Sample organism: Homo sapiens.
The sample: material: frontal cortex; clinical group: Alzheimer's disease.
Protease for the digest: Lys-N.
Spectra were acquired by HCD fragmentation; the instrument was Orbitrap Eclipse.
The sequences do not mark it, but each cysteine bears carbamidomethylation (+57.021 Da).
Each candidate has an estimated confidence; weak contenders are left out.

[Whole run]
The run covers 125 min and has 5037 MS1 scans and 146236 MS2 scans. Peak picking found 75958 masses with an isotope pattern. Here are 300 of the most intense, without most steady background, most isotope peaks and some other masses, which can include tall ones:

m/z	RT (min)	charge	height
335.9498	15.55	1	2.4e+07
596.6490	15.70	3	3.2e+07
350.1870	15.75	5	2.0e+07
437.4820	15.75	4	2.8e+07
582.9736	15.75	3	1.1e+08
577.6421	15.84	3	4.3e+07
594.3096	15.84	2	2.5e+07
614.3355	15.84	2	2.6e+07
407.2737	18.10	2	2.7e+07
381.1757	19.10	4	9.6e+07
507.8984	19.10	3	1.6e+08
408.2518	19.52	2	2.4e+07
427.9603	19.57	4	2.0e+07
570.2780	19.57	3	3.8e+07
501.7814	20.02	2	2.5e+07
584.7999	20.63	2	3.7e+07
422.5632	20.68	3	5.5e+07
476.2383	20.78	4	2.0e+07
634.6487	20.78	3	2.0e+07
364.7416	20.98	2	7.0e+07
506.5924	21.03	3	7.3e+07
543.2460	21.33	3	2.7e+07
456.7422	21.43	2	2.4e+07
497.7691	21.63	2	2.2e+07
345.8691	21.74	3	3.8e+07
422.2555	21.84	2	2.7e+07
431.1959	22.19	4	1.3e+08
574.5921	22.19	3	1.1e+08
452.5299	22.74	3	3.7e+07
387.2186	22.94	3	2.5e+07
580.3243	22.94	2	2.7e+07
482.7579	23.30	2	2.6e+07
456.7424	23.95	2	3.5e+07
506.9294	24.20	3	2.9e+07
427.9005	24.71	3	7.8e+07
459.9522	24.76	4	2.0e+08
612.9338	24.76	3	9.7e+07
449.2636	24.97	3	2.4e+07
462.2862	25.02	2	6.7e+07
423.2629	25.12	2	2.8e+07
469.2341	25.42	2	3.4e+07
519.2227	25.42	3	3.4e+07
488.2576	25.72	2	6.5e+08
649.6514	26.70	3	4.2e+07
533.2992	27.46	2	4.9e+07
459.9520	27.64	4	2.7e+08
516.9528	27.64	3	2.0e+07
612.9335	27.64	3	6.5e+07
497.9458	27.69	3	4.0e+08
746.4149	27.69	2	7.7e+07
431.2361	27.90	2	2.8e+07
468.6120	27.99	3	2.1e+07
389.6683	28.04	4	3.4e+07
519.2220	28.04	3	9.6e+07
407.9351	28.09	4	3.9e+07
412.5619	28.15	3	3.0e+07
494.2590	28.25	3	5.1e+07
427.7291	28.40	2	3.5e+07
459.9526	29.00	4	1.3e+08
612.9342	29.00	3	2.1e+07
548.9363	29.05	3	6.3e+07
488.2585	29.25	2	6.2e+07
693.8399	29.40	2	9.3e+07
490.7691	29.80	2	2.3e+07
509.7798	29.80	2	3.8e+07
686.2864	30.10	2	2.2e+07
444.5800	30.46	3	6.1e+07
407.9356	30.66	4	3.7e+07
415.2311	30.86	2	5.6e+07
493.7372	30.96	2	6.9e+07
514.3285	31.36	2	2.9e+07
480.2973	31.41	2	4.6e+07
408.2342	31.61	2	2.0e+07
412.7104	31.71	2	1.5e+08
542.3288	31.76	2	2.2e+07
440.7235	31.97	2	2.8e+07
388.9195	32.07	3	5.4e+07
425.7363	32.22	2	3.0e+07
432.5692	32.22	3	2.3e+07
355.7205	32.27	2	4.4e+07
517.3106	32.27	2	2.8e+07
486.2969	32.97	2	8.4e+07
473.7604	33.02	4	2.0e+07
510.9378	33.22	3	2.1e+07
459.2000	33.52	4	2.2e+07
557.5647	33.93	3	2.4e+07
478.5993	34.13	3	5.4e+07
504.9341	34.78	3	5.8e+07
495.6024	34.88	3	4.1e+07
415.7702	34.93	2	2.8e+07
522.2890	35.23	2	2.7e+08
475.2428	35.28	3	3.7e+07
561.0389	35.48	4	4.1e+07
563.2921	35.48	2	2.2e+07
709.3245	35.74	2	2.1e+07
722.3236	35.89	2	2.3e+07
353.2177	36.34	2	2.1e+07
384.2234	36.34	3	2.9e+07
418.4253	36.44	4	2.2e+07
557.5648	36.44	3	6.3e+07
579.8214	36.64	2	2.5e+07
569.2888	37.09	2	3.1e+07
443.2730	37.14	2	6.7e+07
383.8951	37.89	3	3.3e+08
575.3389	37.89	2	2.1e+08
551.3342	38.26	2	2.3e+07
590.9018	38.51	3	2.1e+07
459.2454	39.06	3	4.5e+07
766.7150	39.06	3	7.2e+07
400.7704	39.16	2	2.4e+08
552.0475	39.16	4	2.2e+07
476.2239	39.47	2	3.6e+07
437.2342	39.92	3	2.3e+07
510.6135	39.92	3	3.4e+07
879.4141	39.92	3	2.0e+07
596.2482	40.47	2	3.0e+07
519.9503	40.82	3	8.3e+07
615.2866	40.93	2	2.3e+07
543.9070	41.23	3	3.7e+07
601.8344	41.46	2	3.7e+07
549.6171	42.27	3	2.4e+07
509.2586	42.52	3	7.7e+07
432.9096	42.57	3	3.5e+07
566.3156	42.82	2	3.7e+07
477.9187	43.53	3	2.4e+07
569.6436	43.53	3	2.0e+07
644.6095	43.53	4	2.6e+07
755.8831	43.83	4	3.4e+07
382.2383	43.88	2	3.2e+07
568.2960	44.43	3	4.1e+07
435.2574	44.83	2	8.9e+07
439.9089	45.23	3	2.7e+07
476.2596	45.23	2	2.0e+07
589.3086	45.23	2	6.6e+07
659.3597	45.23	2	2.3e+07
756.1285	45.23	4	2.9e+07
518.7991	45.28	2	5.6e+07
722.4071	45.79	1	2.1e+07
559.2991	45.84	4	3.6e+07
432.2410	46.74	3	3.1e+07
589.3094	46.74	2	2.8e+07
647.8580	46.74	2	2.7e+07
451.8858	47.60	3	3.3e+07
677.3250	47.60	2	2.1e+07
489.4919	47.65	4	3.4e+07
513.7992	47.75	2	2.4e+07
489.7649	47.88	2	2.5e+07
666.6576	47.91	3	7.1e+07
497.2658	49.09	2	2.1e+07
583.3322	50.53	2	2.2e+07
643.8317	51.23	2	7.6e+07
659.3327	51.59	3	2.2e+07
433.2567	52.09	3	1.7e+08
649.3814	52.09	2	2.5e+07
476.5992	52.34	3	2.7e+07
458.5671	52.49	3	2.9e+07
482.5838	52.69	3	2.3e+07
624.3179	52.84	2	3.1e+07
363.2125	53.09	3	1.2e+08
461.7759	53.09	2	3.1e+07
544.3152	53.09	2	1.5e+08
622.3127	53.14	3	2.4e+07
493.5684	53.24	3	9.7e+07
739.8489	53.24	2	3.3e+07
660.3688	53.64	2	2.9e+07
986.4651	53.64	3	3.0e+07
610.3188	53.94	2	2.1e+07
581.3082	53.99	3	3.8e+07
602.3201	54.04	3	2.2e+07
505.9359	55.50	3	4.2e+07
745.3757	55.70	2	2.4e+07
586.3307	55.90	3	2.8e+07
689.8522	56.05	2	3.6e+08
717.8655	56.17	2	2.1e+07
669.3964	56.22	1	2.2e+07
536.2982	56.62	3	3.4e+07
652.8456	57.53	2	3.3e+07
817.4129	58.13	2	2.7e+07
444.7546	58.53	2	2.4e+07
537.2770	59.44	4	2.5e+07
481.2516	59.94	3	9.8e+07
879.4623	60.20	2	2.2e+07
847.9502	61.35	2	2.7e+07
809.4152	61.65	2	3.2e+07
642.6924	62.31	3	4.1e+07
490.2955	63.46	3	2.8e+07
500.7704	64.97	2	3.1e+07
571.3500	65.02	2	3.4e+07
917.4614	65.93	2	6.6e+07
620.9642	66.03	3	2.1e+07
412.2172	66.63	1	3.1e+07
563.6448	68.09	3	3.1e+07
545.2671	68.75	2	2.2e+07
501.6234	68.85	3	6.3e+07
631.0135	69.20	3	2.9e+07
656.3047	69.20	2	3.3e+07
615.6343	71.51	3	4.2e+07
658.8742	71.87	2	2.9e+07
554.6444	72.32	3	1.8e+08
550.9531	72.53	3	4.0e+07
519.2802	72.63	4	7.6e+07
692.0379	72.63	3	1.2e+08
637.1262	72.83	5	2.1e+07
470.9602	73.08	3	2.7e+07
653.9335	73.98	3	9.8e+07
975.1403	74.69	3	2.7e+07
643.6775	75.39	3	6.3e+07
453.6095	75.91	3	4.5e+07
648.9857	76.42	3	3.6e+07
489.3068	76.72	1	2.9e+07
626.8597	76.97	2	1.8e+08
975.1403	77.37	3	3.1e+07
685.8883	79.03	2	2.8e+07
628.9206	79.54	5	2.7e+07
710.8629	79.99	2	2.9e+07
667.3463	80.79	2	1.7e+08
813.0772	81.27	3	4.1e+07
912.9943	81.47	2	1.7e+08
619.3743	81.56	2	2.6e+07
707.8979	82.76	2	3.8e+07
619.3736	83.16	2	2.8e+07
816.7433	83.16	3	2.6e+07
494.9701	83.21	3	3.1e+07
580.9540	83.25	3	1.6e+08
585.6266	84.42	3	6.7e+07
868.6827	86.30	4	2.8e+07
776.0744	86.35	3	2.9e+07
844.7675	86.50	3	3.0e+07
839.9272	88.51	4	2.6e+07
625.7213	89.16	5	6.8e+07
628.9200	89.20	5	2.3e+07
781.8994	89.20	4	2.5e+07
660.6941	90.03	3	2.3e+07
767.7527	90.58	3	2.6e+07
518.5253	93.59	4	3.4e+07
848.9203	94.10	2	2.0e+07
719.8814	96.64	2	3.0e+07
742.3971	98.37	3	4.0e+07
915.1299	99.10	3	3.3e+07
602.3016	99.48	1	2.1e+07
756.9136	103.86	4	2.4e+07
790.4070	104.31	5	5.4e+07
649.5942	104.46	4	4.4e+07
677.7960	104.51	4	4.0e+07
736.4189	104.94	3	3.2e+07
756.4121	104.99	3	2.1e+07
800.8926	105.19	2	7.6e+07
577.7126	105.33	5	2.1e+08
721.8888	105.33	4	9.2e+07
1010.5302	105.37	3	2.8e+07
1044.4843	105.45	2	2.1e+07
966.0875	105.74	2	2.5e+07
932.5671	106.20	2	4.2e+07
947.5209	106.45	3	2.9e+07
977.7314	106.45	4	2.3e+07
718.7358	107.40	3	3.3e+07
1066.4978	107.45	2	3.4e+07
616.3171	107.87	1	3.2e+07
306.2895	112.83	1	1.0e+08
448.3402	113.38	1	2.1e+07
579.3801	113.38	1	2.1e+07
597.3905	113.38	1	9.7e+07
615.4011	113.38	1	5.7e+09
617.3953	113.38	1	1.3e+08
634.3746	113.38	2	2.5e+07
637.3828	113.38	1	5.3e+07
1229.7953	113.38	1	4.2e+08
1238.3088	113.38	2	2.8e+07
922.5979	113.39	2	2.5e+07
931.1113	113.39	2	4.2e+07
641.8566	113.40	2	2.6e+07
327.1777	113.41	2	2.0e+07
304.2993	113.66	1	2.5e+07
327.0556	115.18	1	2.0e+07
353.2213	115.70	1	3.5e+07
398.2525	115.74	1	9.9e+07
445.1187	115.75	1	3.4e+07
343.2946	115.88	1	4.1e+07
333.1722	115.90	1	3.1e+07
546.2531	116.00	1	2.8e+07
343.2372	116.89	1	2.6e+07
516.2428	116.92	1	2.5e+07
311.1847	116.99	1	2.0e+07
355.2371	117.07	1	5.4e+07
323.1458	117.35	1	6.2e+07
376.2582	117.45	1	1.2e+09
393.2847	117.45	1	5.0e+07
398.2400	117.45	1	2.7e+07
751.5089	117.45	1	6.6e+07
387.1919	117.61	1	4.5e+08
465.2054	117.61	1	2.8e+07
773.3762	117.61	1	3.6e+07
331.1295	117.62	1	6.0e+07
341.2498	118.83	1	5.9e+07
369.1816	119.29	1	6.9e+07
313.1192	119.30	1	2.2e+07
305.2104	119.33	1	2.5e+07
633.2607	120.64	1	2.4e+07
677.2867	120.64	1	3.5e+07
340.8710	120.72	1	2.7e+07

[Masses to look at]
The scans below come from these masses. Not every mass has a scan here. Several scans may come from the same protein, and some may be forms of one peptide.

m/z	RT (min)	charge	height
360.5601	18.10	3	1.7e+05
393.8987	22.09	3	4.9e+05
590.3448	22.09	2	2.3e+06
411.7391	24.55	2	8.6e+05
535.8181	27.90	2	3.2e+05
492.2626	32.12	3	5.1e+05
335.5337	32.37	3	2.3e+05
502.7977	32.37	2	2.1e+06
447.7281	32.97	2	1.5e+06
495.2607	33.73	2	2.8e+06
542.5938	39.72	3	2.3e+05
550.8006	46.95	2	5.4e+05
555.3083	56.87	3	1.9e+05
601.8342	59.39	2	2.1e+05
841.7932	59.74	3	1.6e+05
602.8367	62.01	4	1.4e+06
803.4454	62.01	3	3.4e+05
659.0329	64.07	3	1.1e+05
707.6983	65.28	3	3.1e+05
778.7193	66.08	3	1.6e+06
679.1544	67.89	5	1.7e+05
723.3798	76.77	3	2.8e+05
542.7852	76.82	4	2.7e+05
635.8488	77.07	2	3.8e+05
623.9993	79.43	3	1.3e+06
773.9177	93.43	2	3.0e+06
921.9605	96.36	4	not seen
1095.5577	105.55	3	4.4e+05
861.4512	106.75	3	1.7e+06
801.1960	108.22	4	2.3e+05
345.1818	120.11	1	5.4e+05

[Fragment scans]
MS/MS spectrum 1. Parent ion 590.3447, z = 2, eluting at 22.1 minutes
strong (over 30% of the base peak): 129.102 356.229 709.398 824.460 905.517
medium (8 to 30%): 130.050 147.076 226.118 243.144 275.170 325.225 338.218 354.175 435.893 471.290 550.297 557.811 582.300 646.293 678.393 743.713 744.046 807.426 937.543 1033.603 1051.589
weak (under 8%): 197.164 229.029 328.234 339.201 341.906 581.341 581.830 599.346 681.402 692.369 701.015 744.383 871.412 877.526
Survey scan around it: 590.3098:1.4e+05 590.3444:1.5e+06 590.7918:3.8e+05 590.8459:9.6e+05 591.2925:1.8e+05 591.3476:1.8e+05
Best match: KNIPQGAPVKQ
Assignment confidence: 99%
From: NAD(P) transhydrogenase, mitochondrial (NNT, Q13423)
Peaks accounted for: 147.076 -> y1, 275.170 -> y2, 471.290 -> y4, 599.346 -> y6, 824.460 -> y8, 937.543 -> y9, 1051.589 -> y10, 243.144 -> b2, 356.229 -> b3, 581.341 -> b5, 709.398 -> b7, 905.517 -> b9, 1033.603 -> b10, 130.050 -> y1-NH3, 807.426 -> y8-NH3, 226.118 -> b2-NH3, 338.218 -> b3-H2O, 339.201 -> b3-NH3, 692.369 -> b7-NH3, 328.234 -> a3, 681.402 -> a7, 877.526 -> a9, 581.830 -> prec-NH3++, 325.225 -> internal-PVK, 354.175 -> internal-PQGA, 550.297 -> internal-PQGAPV

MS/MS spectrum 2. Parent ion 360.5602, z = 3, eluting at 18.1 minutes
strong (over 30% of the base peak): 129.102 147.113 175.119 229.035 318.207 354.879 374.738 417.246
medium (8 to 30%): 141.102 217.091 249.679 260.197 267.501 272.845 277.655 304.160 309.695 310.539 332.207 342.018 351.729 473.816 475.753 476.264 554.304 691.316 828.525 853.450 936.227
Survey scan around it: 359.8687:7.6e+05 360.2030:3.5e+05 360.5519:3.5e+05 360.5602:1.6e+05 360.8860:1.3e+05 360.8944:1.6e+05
Best match: unidentified

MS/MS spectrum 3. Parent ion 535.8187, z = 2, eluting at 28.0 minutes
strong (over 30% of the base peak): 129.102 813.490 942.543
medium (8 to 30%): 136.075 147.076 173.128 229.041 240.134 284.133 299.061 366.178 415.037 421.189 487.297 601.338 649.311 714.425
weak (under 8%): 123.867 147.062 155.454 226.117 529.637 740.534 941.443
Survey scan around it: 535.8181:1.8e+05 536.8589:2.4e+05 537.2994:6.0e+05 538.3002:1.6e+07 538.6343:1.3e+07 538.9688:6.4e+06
Best match: KEVLNARIQ
Assignment confidence: 99%
From: Mitofusin-2 (MFN2, O95140)
Peaks accounted for: 147.076 -> y1, 487.297 -> y4, 601.338 -> y5, 714.425 -> y6, 813.490 -> y7, 942.543 -> y8, 240.134 -> b2-H2O

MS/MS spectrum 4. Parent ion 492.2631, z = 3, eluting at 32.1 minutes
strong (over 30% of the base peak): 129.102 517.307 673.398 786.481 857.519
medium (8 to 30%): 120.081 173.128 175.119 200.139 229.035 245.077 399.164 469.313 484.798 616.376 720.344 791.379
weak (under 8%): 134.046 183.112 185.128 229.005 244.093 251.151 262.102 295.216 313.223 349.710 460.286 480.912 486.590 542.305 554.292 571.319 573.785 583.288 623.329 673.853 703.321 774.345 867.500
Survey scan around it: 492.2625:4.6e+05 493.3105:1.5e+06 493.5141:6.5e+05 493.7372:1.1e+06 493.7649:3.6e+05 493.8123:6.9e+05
Best match: KTVNQLAHALHQD
Assignment confidence: 99%
From: Mitofusin-2 (MFN2, O95140)
Peaks accounted for: 134.046 -> y1, 262.102 -> y2, 399.164 -> y3, 583.288 -> y5, 720.344 -> y6, 791.379 -> y7, 573.785 -> y10++, 623.329 -> y11++, 673.853 -> y12++, 571.319 -> b5, 244.093 -> y2-H2O, 245.077 -> y2-NH3, 703.321 -> y6-NH3, 774.345 -> y7-NH3, 554.292 -> b5-NH3, 486.590 -> prec-NH3+++

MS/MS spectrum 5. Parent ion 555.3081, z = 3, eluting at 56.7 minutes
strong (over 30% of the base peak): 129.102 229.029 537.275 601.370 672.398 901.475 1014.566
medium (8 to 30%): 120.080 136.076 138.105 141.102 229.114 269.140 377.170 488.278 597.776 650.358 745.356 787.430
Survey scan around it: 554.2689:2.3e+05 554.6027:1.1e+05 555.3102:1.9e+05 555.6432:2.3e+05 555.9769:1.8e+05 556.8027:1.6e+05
Best match: KEAAHLLNDALAIRE
Assignment confidence: 99%
From: Kinesin light chain 2 (KLC2, Q9H0B6)
Peaks accounted for: 488.278 -> y4, 601.370 -> y5, 672.398 -> y6, 787.430 -> y7, 901.475 -> y8, 1014.566 -> y9, 537.275 -> b5, 269.140 -> b5++, 650.358 -> b6

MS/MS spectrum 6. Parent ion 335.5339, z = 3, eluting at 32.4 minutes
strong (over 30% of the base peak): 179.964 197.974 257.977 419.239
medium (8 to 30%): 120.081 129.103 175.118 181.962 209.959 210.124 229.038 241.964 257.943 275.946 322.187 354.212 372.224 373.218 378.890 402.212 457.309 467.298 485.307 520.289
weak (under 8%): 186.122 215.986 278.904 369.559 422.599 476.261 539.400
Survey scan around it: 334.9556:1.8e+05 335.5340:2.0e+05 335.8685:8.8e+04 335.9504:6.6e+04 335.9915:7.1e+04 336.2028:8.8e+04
Best match: KAATITPFR
Assignment confidence: 99%
From: NAD(P) transhydrogenase, mitochondrial (NNT, Q13423)
Peaks accounted for: 175.118 -> y1, 322.187 -> y2, 419.239 -> y3, 210.124 -> y3++, 520.289 -> y4, 372.224 -> b4, 485.307 -> b5, 402.212 -> y3-NH3, 354.212 -> b4-H2O, 467.298 -> b5-H2O, 120.081 -> immonium F

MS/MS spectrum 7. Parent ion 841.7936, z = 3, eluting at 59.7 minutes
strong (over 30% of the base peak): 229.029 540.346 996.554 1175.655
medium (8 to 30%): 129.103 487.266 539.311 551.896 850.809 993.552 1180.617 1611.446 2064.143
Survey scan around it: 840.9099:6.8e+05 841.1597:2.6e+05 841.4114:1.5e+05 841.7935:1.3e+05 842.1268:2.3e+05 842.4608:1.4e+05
Best match: KAVAGLPSGSAGPSPAPSPARQPPAALA
Assignment confidence: 60%
From: Caskin-1 (CASKIN1, Q8WXD9), if the peptide is right
Peaks accounted for: 539.311 -> y6, 1175.655 -> y12, 540.346 -> b6, 996.554 -> b12, 1180.617 -> b14

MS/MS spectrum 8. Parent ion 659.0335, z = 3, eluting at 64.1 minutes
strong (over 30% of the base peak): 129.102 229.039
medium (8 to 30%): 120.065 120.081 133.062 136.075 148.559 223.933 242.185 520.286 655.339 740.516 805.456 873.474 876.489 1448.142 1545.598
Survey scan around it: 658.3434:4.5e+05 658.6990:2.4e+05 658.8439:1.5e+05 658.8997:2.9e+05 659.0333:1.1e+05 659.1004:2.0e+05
Best match: KTVAELEAEKAATITPFR
Assignment confidence: 60%
From: NAD(P) transhydrogenase, mitochondrial (NNT, Q13423), if the peptide is right
Peaks accounted for: 520.286 -> y4, 805.456 -> y7, 876.489 -> y8, 873.474 -> y16++, 120.081 -> immonium F

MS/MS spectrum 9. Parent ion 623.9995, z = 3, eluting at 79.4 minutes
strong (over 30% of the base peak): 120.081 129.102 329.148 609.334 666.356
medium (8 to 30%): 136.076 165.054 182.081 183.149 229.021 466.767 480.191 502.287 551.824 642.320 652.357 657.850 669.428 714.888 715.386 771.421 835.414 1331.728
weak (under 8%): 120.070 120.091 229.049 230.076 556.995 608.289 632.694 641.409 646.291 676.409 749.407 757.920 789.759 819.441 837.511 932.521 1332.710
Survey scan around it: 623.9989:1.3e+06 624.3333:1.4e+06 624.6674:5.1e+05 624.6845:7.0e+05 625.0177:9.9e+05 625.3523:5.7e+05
Best match: KRSLGVGYAAVDNPIFY
Assignment confidence: 99%
From: NAD(P) transhydrogenase, mitochondrial (NNT, Q13423)
Peaks accounted for: 182.081 -> y1, 329.148 -> y2, 641.409 -> b6, 932.521 -> b9, 466.767 -> b9++, 502.287 -> b10++, 551.824 -> b11++, 609.334 -> b12++, 666.356 -> b13++, 714.888 -> b14++, 771.421 -> b15++, 657.850 -> b13-NH3++, 230.076 -> internal-DN, 120.081 -> immonium F, 136.076 -> immonium Y, 715.386 -> b14++ 13C

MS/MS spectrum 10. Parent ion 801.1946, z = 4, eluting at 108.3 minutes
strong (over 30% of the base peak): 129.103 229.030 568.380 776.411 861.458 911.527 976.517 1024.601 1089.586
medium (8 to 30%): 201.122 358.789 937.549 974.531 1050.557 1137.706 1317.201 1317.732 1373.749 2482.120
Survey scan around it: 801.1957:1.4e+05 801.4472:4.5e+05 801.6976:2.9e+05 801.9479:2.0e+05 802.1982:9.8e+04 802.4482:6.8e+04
Best match: KNVLIVEDIIDTGKTMQTLLSLVRQYNP
Assignment confidence: 90%
From: Hypoxanthine-guanine phosphoribosyltransferase (HPRT1, P00492)
Peaks accounted for: 776.411 -> y6, 976.517 -> y8, 1089.586 -> y9, 568.380 -> b5, 911.527 -> b8, 1024.601 -> b9, 1137.706 -> b10, 201.122 -> internal-LS

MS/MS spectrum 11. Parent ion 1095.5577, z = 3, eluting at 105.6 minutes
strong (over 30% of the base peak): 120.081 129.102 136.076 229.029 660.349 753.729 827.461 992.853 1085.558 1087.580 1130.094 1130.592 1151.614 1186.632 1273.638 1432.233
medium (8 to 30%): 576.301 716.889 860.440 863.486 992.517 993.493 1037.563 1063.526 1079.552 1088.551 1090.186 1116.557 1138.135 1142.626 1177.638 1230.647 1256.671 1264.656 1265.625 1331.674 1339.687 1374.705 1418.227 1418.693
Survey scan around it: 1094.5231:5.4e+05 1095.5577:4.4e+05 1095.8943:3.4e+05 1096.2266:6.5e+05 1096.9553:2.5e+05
Best match: KTTVLAMDQVPRVTIAQGYDALSSMANIAGY
Assignment confidence: 60%
From: NAD(P) transhydrogenase, mitochondrial (NNT, Q13423), if the peptide is right
Peaks accounted for: 1087.580 -> b10, 827.461 -> b15++, 1130.094 -> b21++, 1186.632 -> b22++, 1374.705 -> b26++, 1085.558 -> b20-H2O++, 1177.638 -> b22-H2O++, 1264.656 -> b24-H2O++, 136.076 -> immonium Y, 1130.592 -> b21++ 13C

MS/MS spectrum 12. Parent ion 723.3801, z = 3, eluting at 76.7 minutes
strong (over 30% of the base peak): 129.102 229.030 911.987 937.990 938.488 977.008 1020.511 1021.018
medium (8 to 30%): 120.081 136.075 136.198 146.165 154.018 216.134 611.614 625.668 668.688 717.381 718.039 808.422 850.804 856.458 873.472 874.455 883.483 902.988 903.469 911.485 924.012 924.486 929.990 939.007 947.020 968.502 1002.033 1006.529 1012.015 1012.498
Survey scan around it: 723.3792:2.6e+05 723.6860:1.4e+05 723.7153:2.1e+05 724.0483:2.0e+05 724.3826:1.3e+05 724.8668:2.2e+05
Best match: KSMGAIVRGFDTRAAALEQF
Assignment confidence: 90%
From: NAD(P) transhydrogenase, mitochondrial (NNT, Q13423)
Peaks accounted for: 1006.529 -> y9, 911.485 -> y17++, 977.008 -> y18++, 1020.511 -> y19++, 216.134 -> b2, 873.472 -> b17++, 937.990 -> b18++, 1002.033 -> b19++, 874.455 -> y16-NH3++, 902.988 -> y17-NH3++, 968.502 -> y18-NH3++, 1012.015 -> y19-NH3++, 883.483 -> b9-NH3, 808.422 -> b16-NH3++, 717.381 -> prec-H2O+++, 120.081 -> immonium F, 911.987 -> y17++ 13C, 938.488 -> b18++ 13C, 1021.018 -> y19++ 13C

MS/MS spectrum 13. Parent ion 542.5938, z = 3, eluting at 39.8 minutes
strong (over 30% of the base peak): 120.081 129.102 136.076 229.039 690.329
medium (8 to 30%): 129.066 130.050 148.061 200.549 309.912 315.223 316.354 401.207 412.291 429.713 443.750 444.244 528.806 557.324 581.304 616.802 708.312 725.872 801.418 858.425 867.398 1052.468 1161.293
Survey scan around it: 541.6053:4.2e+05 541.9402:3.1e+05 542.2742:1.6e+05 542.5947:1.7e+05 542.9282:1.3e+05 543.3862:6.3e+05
Best match: KLSDLDSETRSM[Oxidation]VE
Assignment confidence: 90%
From: Nuclear migration protein nudC (NUDC, Q9Y266)
Peaks accounted for: 148.061 -> y1, 867.398 -> y7, 444.244 -> b4, 557.324 -> b5, 616.802 -> b11++, 690.329 -> b12++, 130.050 -> y1-H2O

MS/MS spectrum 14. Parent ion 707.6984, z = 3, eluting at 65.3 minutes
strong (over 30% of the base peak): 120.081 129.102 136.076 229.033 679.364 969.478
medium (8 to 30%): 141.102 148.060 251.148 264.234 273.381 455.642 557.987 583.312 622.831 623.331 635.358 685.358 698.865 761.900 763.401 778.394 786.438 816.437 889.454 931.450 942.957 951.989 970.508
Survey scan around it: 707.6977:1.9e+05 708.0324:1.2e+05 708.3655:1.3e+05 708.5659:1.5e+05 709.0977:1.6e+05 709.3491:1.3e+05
Best match: KQNQQENVKFILTESDTV
Assignment confidence: 90%
From: Caskin-1 (CASKIN1, Q8WXD9)
Peaks accounted for: 969.478 -> b8, 622.831 -> b10++, 679.364 -> b11++, 786.438 -> b13++, 951.989 -> b16++, 120.081 -> b2-H2O++, 623.331 -> b10++ 13C

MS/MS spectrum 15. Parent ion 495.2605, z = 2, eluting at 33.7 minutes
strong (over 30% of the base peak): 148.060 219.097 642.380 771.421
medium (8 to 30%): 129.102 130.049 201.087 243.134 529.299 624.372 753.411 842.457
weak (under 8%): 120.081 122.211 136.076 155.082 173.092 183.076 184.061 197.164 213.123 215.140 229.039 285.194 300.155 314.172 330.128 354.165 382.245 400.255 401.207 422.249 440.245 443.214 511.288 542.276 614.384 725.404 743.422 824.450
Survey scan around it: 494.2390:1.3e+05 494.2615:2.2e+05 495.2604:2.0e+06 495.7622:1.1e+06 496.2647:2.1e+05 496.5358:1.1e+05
Best match: KTVAELEAE
Assignment confidence: 99%
From: NAD(P) transhydrogenase, mitochondrial (NNT, Q13423)
Peaks accounted for: 148.060 -> y1, 219.097 -> y2, 400.255 -> b4, 529.299 -> b5, 642.380 -> b6, 771.421 -> b7, 842.457 -> b8, 130.049 -> y1-H2O, 201.087 -> y2-H2O, 330.128 -> y3-H2O, 443.214 -> y4-H2O, 213.123 -> b2-NH3, 382.245 -> b4-H2O, 511.288 -> b5-H2O, 624.372 -> b6-H2O, 753.411 -> b7-H2O, 824.450 -> b8-H2O, 614.384 -> a6, 215.140 -> internal-EL-CO, 243.134 -> internal-EL, 300.155 -> internal-VAE, 314.172 -> internal-AEL

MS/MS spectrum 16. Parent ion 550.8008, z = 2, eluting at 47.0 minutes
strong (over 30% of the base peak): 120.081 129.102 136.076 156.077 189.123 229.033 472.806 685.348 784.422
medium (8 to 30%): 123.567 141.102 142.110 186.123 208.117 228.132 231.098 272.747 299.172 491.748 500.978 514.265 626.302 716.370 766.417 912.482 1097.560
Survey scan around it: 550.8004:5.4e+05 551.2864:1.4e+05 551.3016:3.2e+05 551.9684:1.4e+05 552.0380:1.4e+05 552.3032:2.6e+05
Best match: GKEQELVQAV
Assignment confidence: 90%
From: Caskin-1 (CASKIN1, Q8WXD9)
Peaks accounted for: 189.123 -> y2, 186.123 -> b2, 685.348 -> b6, 784.422 -> b7, 912.482 -> b8, 299.172 -> y3-H2O, 766.417 -> b7-H2O

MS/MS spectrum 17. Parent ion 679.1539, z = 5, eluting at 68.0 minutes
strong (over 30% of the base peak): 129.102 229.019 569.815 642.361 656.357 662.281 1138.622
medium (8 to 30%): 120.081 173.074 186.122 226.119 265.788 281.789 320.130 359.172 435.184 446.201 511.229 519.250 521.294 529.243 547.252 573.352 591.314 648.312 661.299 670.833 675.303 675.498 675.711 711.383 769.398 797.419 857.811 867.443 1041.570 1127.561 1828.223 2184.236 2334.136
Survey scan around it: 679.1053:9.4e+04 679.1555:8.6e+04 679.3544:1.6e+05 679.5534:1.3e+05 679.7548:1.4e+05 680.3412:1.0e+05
Best match: KRAGSRAGTEPSLPQGSSSSGPSAPPEEIWVLR
Assignment confidence: 60%
From: Caskin-1 (CASKIN1, Q8WXD9), if the peptide is right
Peaks accounted for: 573.352 -> y4, 1041.570 -> y8, 521.294 -> y8++, 1138.622 -> y9, 569.815 -> y9++, 769.398 -> y14++, 656.357 -> b13++, 797.419 -> b16++, 1127.561 -> b24++, 2334.136 -> b25-NH3

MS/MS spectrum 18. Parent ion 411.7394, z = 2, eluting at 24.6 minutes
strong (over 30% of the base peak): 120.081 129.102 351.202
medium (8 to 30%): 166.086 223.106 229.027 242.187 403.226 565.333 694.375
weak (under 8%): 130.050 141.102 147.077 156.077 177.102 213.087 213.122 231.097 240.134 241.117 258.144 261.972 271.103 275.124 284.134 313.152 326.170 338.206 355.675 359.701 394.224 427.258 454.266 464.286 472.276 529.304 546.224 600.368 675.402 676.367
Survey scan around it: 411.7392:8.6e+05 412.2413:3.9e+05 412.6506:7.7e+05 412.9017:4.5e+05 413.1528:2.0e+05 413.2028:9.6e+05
Best match: KETIGKF
Assignment confidence: 90%
Could also be: KETIKGF, probability 5%
The evidence is split between these peptides.
Peaks accounted for, assuming the first: 166.086 -> y1, 351.202 -> y3, 464.286 -> y4, 565.333 -> y5, 694.375 -> y6, 258.144 -> b2, 472.276 -> b4, 676.367 -> y6-H2O, 240.134 -> b2-H2O, 241.117 -> b2-NH3, 454.266 -> b4-H2O, 403.226 -> prec-NH3++, 213.087 -> internal-ET-H2O, 231.097 -> internal-ET, 120.081 -> immonium F

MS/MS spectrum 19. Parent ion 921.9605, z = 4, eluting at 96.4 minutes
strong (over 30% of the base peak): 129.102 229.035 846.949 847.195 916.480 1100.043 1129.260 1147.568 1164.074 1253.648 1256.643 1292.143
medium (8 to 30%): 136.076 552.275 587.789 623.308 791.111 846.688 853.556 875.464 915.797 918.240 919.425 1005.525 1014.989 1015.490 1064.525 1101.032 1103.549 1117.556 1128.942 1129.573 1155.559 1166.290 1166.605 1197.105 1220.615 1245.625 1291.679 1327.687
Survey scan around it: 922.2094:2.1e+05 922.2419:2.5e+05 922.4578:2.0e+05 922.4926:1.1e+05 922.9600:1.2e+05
Best match: KLEETSACLAAALQAVEEKIRQEDAQGPRDSAAE
Assignment confidence: 60%
From: Caskin-1 (CASKIN1, Q8WXD9), if the peptide is right
Peaks accounted for: 1014.989 -> y18++, 1064.525 -> y19++, 1100.043 -> y20++, 1164.074 -> y21++, 1220.615 -> y22++, 919.425 -> b8, 1103.549 -> b10, 552.275 -> b10++, 1245.625 -> b12, 1155.559 -> y21-NH3++, 1015.490 -> b9-NH3

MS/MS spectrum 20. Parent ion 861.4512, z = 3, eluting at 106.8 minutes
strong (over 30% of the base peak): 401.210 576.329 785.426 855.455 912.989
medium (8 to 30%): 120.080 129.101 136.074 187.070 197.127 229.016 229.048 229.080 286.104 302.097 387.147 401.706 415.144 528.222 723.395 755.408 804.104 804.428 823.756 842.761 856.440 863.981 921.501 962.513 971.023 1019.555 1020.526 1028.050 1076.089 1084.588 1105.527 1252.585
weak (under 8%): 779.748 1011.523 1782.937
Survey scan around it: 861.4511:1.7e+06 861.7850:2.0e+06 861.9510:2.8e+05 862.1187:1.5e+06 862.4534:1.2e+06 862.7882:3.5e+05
Best match: [Acetyl]-ADGELNVDSLITRLLEVRGCRPG
Assignment confidence: 90%
From: Serine/threonine-protein phosphatase PP1-beta catalytic subunit (PPP1CB, P62140)
Peaks accounted for: 401.210 -> y7++, 863.981 -> y15++, 921.501 -> y16++, 971.023 -> y17++, 1028.050 -> y18++, 1084.588 -> y19++, 823.756 -> y22+++, 229.080 -> b2, 286.104 -> b3, 415.144 -> b4, 528.222 -> b5, 755.408 -> y13-NH3++, 912.989 -> y16-NH3++, 962.513 -> y17-NH3++, 1019.555 -> y18-NH3++, 1076.089 -> y19-NH3++, 1252.585 -> b12-H2O, 387.147 -> a4, 855.455 -> prec-H2O+++, 187.070 -> internal-GE, 302.097 -> internal-DGE

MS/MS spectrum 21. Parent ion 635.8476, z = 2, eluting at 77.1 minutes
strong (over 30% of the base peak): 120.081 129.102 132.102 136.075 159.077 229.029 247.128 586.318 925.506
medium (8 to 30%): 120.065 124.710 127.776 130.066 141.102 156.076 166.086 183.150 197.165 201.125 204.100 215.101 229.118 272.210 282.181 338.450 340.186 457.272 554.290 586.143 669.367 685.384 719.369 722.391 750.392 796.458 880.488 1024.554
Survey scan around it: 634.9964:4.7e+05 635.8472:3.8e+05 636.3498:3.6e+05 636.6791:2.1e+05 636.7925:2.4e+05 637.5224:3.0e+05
Best match: KSLGAEPLEVDL
Assignment confidence: 99%
From: NAD(P) transhydrogenase, mitochondrial (NNT, Q13423)
Peaks accounted for: 132.102 -> y1, 247.128 -> y2, 685.384 -> y6, 457.272 -> b5, 586.318 -> b6, 796.458 -> b8, 925.506 -> b9, 1024.554 -> b10, 229.118 -> y2-H2O, 340.186 -> internal-EPL

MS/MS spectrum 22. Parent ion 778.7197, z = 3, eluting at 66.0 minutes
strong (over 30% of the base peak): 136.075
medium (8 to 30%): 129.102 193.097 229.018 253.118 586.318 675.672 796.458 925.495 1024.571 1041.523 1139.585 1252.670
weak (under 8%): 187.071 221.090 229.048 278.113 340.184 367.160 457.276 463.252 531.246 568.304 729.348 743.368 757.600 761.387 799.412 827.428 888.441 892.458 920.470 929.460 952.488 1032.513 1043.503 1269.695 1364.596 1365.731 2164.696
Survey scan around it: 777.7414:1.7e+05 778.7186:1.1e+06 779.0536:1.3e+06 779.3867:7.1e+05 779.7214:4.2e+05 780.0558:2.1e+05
Relative to scan 21, this peptide measures about 1063.46 Da heavier. The peaks in common include scan 21's b5, b6, b8, b9 and b10.
Best match: KSLGAEPLEVDLKESGEGQGGYA
Assignment confidence: 99%
From: NAD(P) transhydrogenase, mitochondrial (NNT, Q13423)
Peaks accounted for: 253.118 -> y2, 367.160 -> y4, 457.276 -> b5, 586.318 -> b6, 796.458 -> b8, 925.495 -> b9, 463.252 -> b9++, 1024.571 -> b10, 1139.585 -> b11, 1252.670 -> b12, 827.428 -> b16++, 920.470 -> b18++, 1041.523 -> b21++, 568.304 -> b6-H2O, 1032.513 -> b21-H2O++, 187.071 -> internal-GE, 193.097 -> internal-GY-CO, 221.090 -> internal-GY, 278.113 -> internal-GGY, 340.184 -> internal-EPL, 136.075 -> immonium Y

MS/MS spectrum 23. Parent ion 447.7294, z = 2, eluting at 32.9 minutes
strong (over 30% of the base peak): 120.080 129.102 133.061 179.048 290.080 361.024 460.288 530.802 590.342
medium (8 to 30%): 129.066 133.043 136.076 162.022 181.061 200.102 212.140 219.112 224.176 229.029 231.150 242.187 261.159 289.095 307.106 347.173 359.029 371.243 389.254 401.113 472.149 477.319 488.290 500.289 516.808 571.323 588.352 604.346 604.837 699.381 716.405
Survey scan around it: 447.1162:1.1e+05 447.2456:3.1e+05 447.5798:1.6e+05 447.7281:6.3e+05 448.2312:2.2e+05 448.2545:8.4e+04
Best match: KLFAQQC
Assignment confidence: 95%
From: NAD(P) transhydrogenase, mitochondrial (NNT, Q13423)
Peaks accounted for: 179.048 -> y1, 307.106 -> y2, 242.187 -> b2, 389.254 -> b3, 460.288 -> b4, 588.352 -> b5, 716.405 -> b6, 289.095 -> y2-H2O, 290.080 -> y2-NH3, 224.176 -> b2-H2O, 371.243 -> b3-H2O, 571.323 -> b5-NH3, 699.381 -> b6-NH3, 347.173 -> internal-FAQ, 120.080 -> immonium F, 133.043 -> immonium C(cam)

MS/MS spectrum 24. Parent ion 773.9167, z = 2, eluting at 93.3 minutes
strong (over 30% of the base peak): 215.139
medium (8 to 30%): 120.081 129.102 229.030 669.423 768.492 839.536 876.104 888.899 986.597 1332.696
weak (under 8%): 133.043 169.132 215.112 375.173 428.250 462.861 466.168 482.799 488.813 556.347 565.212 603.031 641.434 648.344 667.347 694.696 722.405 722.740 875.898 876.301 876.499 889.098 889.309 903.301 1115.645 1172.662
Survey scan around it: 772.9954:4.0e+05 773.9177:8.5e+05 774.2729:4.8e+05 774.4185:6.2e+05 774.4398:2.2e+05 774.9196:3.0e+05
Best match: KLGGSLIVAFEGCPV
Assignment confidence: 99%
From: Destrin (DSTN, P60981)
Peaks accounted for: 215.139 -> y2, 375.173 -> y3, 556.347 -> b6, 669.423 -> b7, 768.492 -> b8, 839.536 -> b9, 986.597 -> b10, 1115.645 -> b11, 1172.662 -> b12, 1332.696 -> b13, 641.434 -> a7, 120.081 -> immonium F, 133.043 -> immonium C(cam)

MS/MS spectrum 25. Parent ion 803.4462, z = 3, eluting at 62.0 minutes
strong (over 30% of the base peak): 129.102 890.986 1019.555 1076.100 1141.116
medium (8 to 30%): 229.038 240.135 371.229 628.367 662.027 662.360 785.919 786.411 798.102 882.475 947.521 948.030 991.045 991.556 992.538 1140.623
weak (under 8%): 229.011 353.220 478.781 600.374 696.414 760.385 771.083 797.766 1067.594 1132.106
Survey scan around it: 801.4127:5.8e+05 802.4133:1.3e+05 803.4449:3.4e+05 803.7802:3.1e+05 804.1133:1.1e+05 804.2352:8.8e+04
Best match: KELGSLPLPLSTSEQRQQRLQ
Assignment confidence: 90%
From: Syntaxin-12 (STX12, Q86Y82)
Peaks accounted for: 785.919 -> y13++, 890.986 -> y15++, 947.521 -> y16++, 991.045 -> y17++, 1019.555 -> y18++, 1076.100 -> y19++, 1140.623 -> y20++, 371.229 -> b3, 628.367 -> b6, 882.475 -> y15-NH3++, 1067.594 -> y19-NH3++, 1132.106 -> y20-NH3++, 240.135 -> b2-H2O, 353.220 -> b3-H2O, 600.374 -> a6, 797.766 -> prec-NH3+++, 948.030 -> y16++ 13C, 1141.116 -> y20++ 13C

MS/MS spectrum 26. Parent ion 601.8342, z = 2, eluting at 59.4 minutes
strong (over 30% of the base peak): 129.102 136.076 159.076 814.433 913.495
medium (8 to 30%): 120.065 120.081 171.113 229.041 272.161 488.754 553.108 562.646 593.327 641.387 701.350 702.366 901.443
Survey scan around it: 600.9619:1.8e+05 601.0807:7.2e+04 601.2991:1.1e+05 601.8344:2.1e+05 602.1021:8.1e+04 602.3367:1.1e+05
Best match: KLSQDEIVLGT
Assignment confidence: 90%
From: Kinesin light chain 2 (KLC2, Q9H0B6)
Peaks accounted for: 120.065 -> y1, 701.350 -> b6, 814.433 -> b7, 913.495 -> b8, 159.076 -> y2-H2O, 272.161 -> y3-H2O, 593.327 -> prec-NH3++, 171.113 -> internal-LG

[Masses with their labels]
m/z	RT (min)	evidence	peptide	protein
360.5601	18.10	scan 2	not assigned	-
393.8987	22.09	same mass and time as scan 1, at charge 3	KNIPQGAPVKQ	NNT
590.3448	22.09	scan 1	KNIPQGAPVKQ	NNT
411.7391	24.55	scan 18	KETIGKF	-
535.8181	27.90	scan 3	KEVLNARIQ	MFN2
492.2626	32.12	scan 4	KTVNQLAHALHQD	MFN2
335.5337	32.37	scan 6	KAATITPFR	NNT
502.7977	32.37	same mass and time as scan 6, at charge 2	KAATITPFR	NNT
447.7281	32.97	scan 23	KLFAQQC	NNT
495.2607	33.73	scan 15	KTVAELEAE	NNT
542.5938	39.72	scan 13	KLSDLDSETRSM[Oxidation]VE	NUDC
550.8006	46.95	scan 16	GKEQELVQAV	CASKIN1
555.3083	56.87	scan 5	KEAAHLLNDALAIRE	KLC2
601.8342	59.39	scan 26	KLSQDEIVLGT	KLC2
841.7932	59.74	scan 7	KAVAGLPSGSAGPSPAPSPARQPPAALA (uncertain)	CASKIN1, if the peptide is right
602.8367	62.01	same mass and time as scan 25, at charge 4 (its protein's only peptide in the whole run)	KELGSLPLPLSTSEQRQQRLQ	STX12 (rests on one peptide)
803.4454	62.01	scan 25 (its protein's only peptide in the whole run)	KELGSLPLPLSTSEQRQQRLQ	STX12 (rests on one peptide)
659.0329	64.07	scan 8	KTVAELEAEKAATITPFR (uncertain)	NNT, if the peptide is right
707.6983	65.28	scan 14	KQNQQENVKFILTESDTV	CASKIN1
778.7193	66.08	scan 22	KSLGAEPLEVDLKESGEGQGGYA	NNT
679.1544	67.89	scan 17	KRAGSRAGTEPSLPQGSSSSGPSAPPEEIWVLR (uncertain)	CASKIN1, if the peptide is right
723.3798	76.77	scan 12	KSMGAIVRGFDTRAAALEQF	NNT
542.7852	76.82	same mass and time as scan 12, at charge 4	KSMGAIVRGFDTRAAALEQF	NNT
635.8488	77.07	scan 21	KSLGAEPLEVDL	NNT
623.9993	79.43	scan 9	KRSLGVGYAAVDNPIFY	NNT
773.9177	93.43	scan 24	KLGGSLIVAFEGCPV	DSTN
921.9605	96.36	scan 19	KLEETSACLAAALQAVEEKIRQEDAQGPRDSAAE (uncertain)	CASKIN1, if the peptide is right
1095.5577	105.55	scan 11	KTTVLAMDQVPRVTIAQGYDALSSMANIAGY (uncertain)	NNT, if the peptide is right
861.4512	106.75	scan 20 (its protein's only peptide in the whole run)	[Acetyl]-ADGELNVDSLITRLLEVRGCRPG	PPP1CB (rests on one peptide)
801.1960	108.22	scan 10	KNVLIVEDIIDTGKTMQTLLSLVRQYNP	HPRT1
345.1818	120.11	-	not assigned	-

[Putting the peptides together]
- Scans 1, 6, 9, 12, 15, 21, 22 and 23: 8 peptides of NAD(P) transhydrogenase, mitochondrial (NNT, Q13423). These scans cover residues 247-289, 302-308, 442-470 and 1042-1058 of its 1086 residues. Scans 8 and 11 may belong here too.
- Scans 3 and 4: 2 peptides of Mitofusin-2 (MFN2, O95140). These scans cover residues 158-170 and 307-315 of its 757 residues.
- Scans 5 and 26: 2 peptides of Kinesin light chain 2 (KLC2, Q9H0B6). These scans cover residues 11-21 and 257-271 of its 622 residues.
- Scans 14 and 16: 2 peptides of Caskin-1 (CASKIN1, Q8WXD9). These scans cover residues 2-11 and 1131-1148 of its 1431 residues. Scans 7, 17 and 19 may belong here too.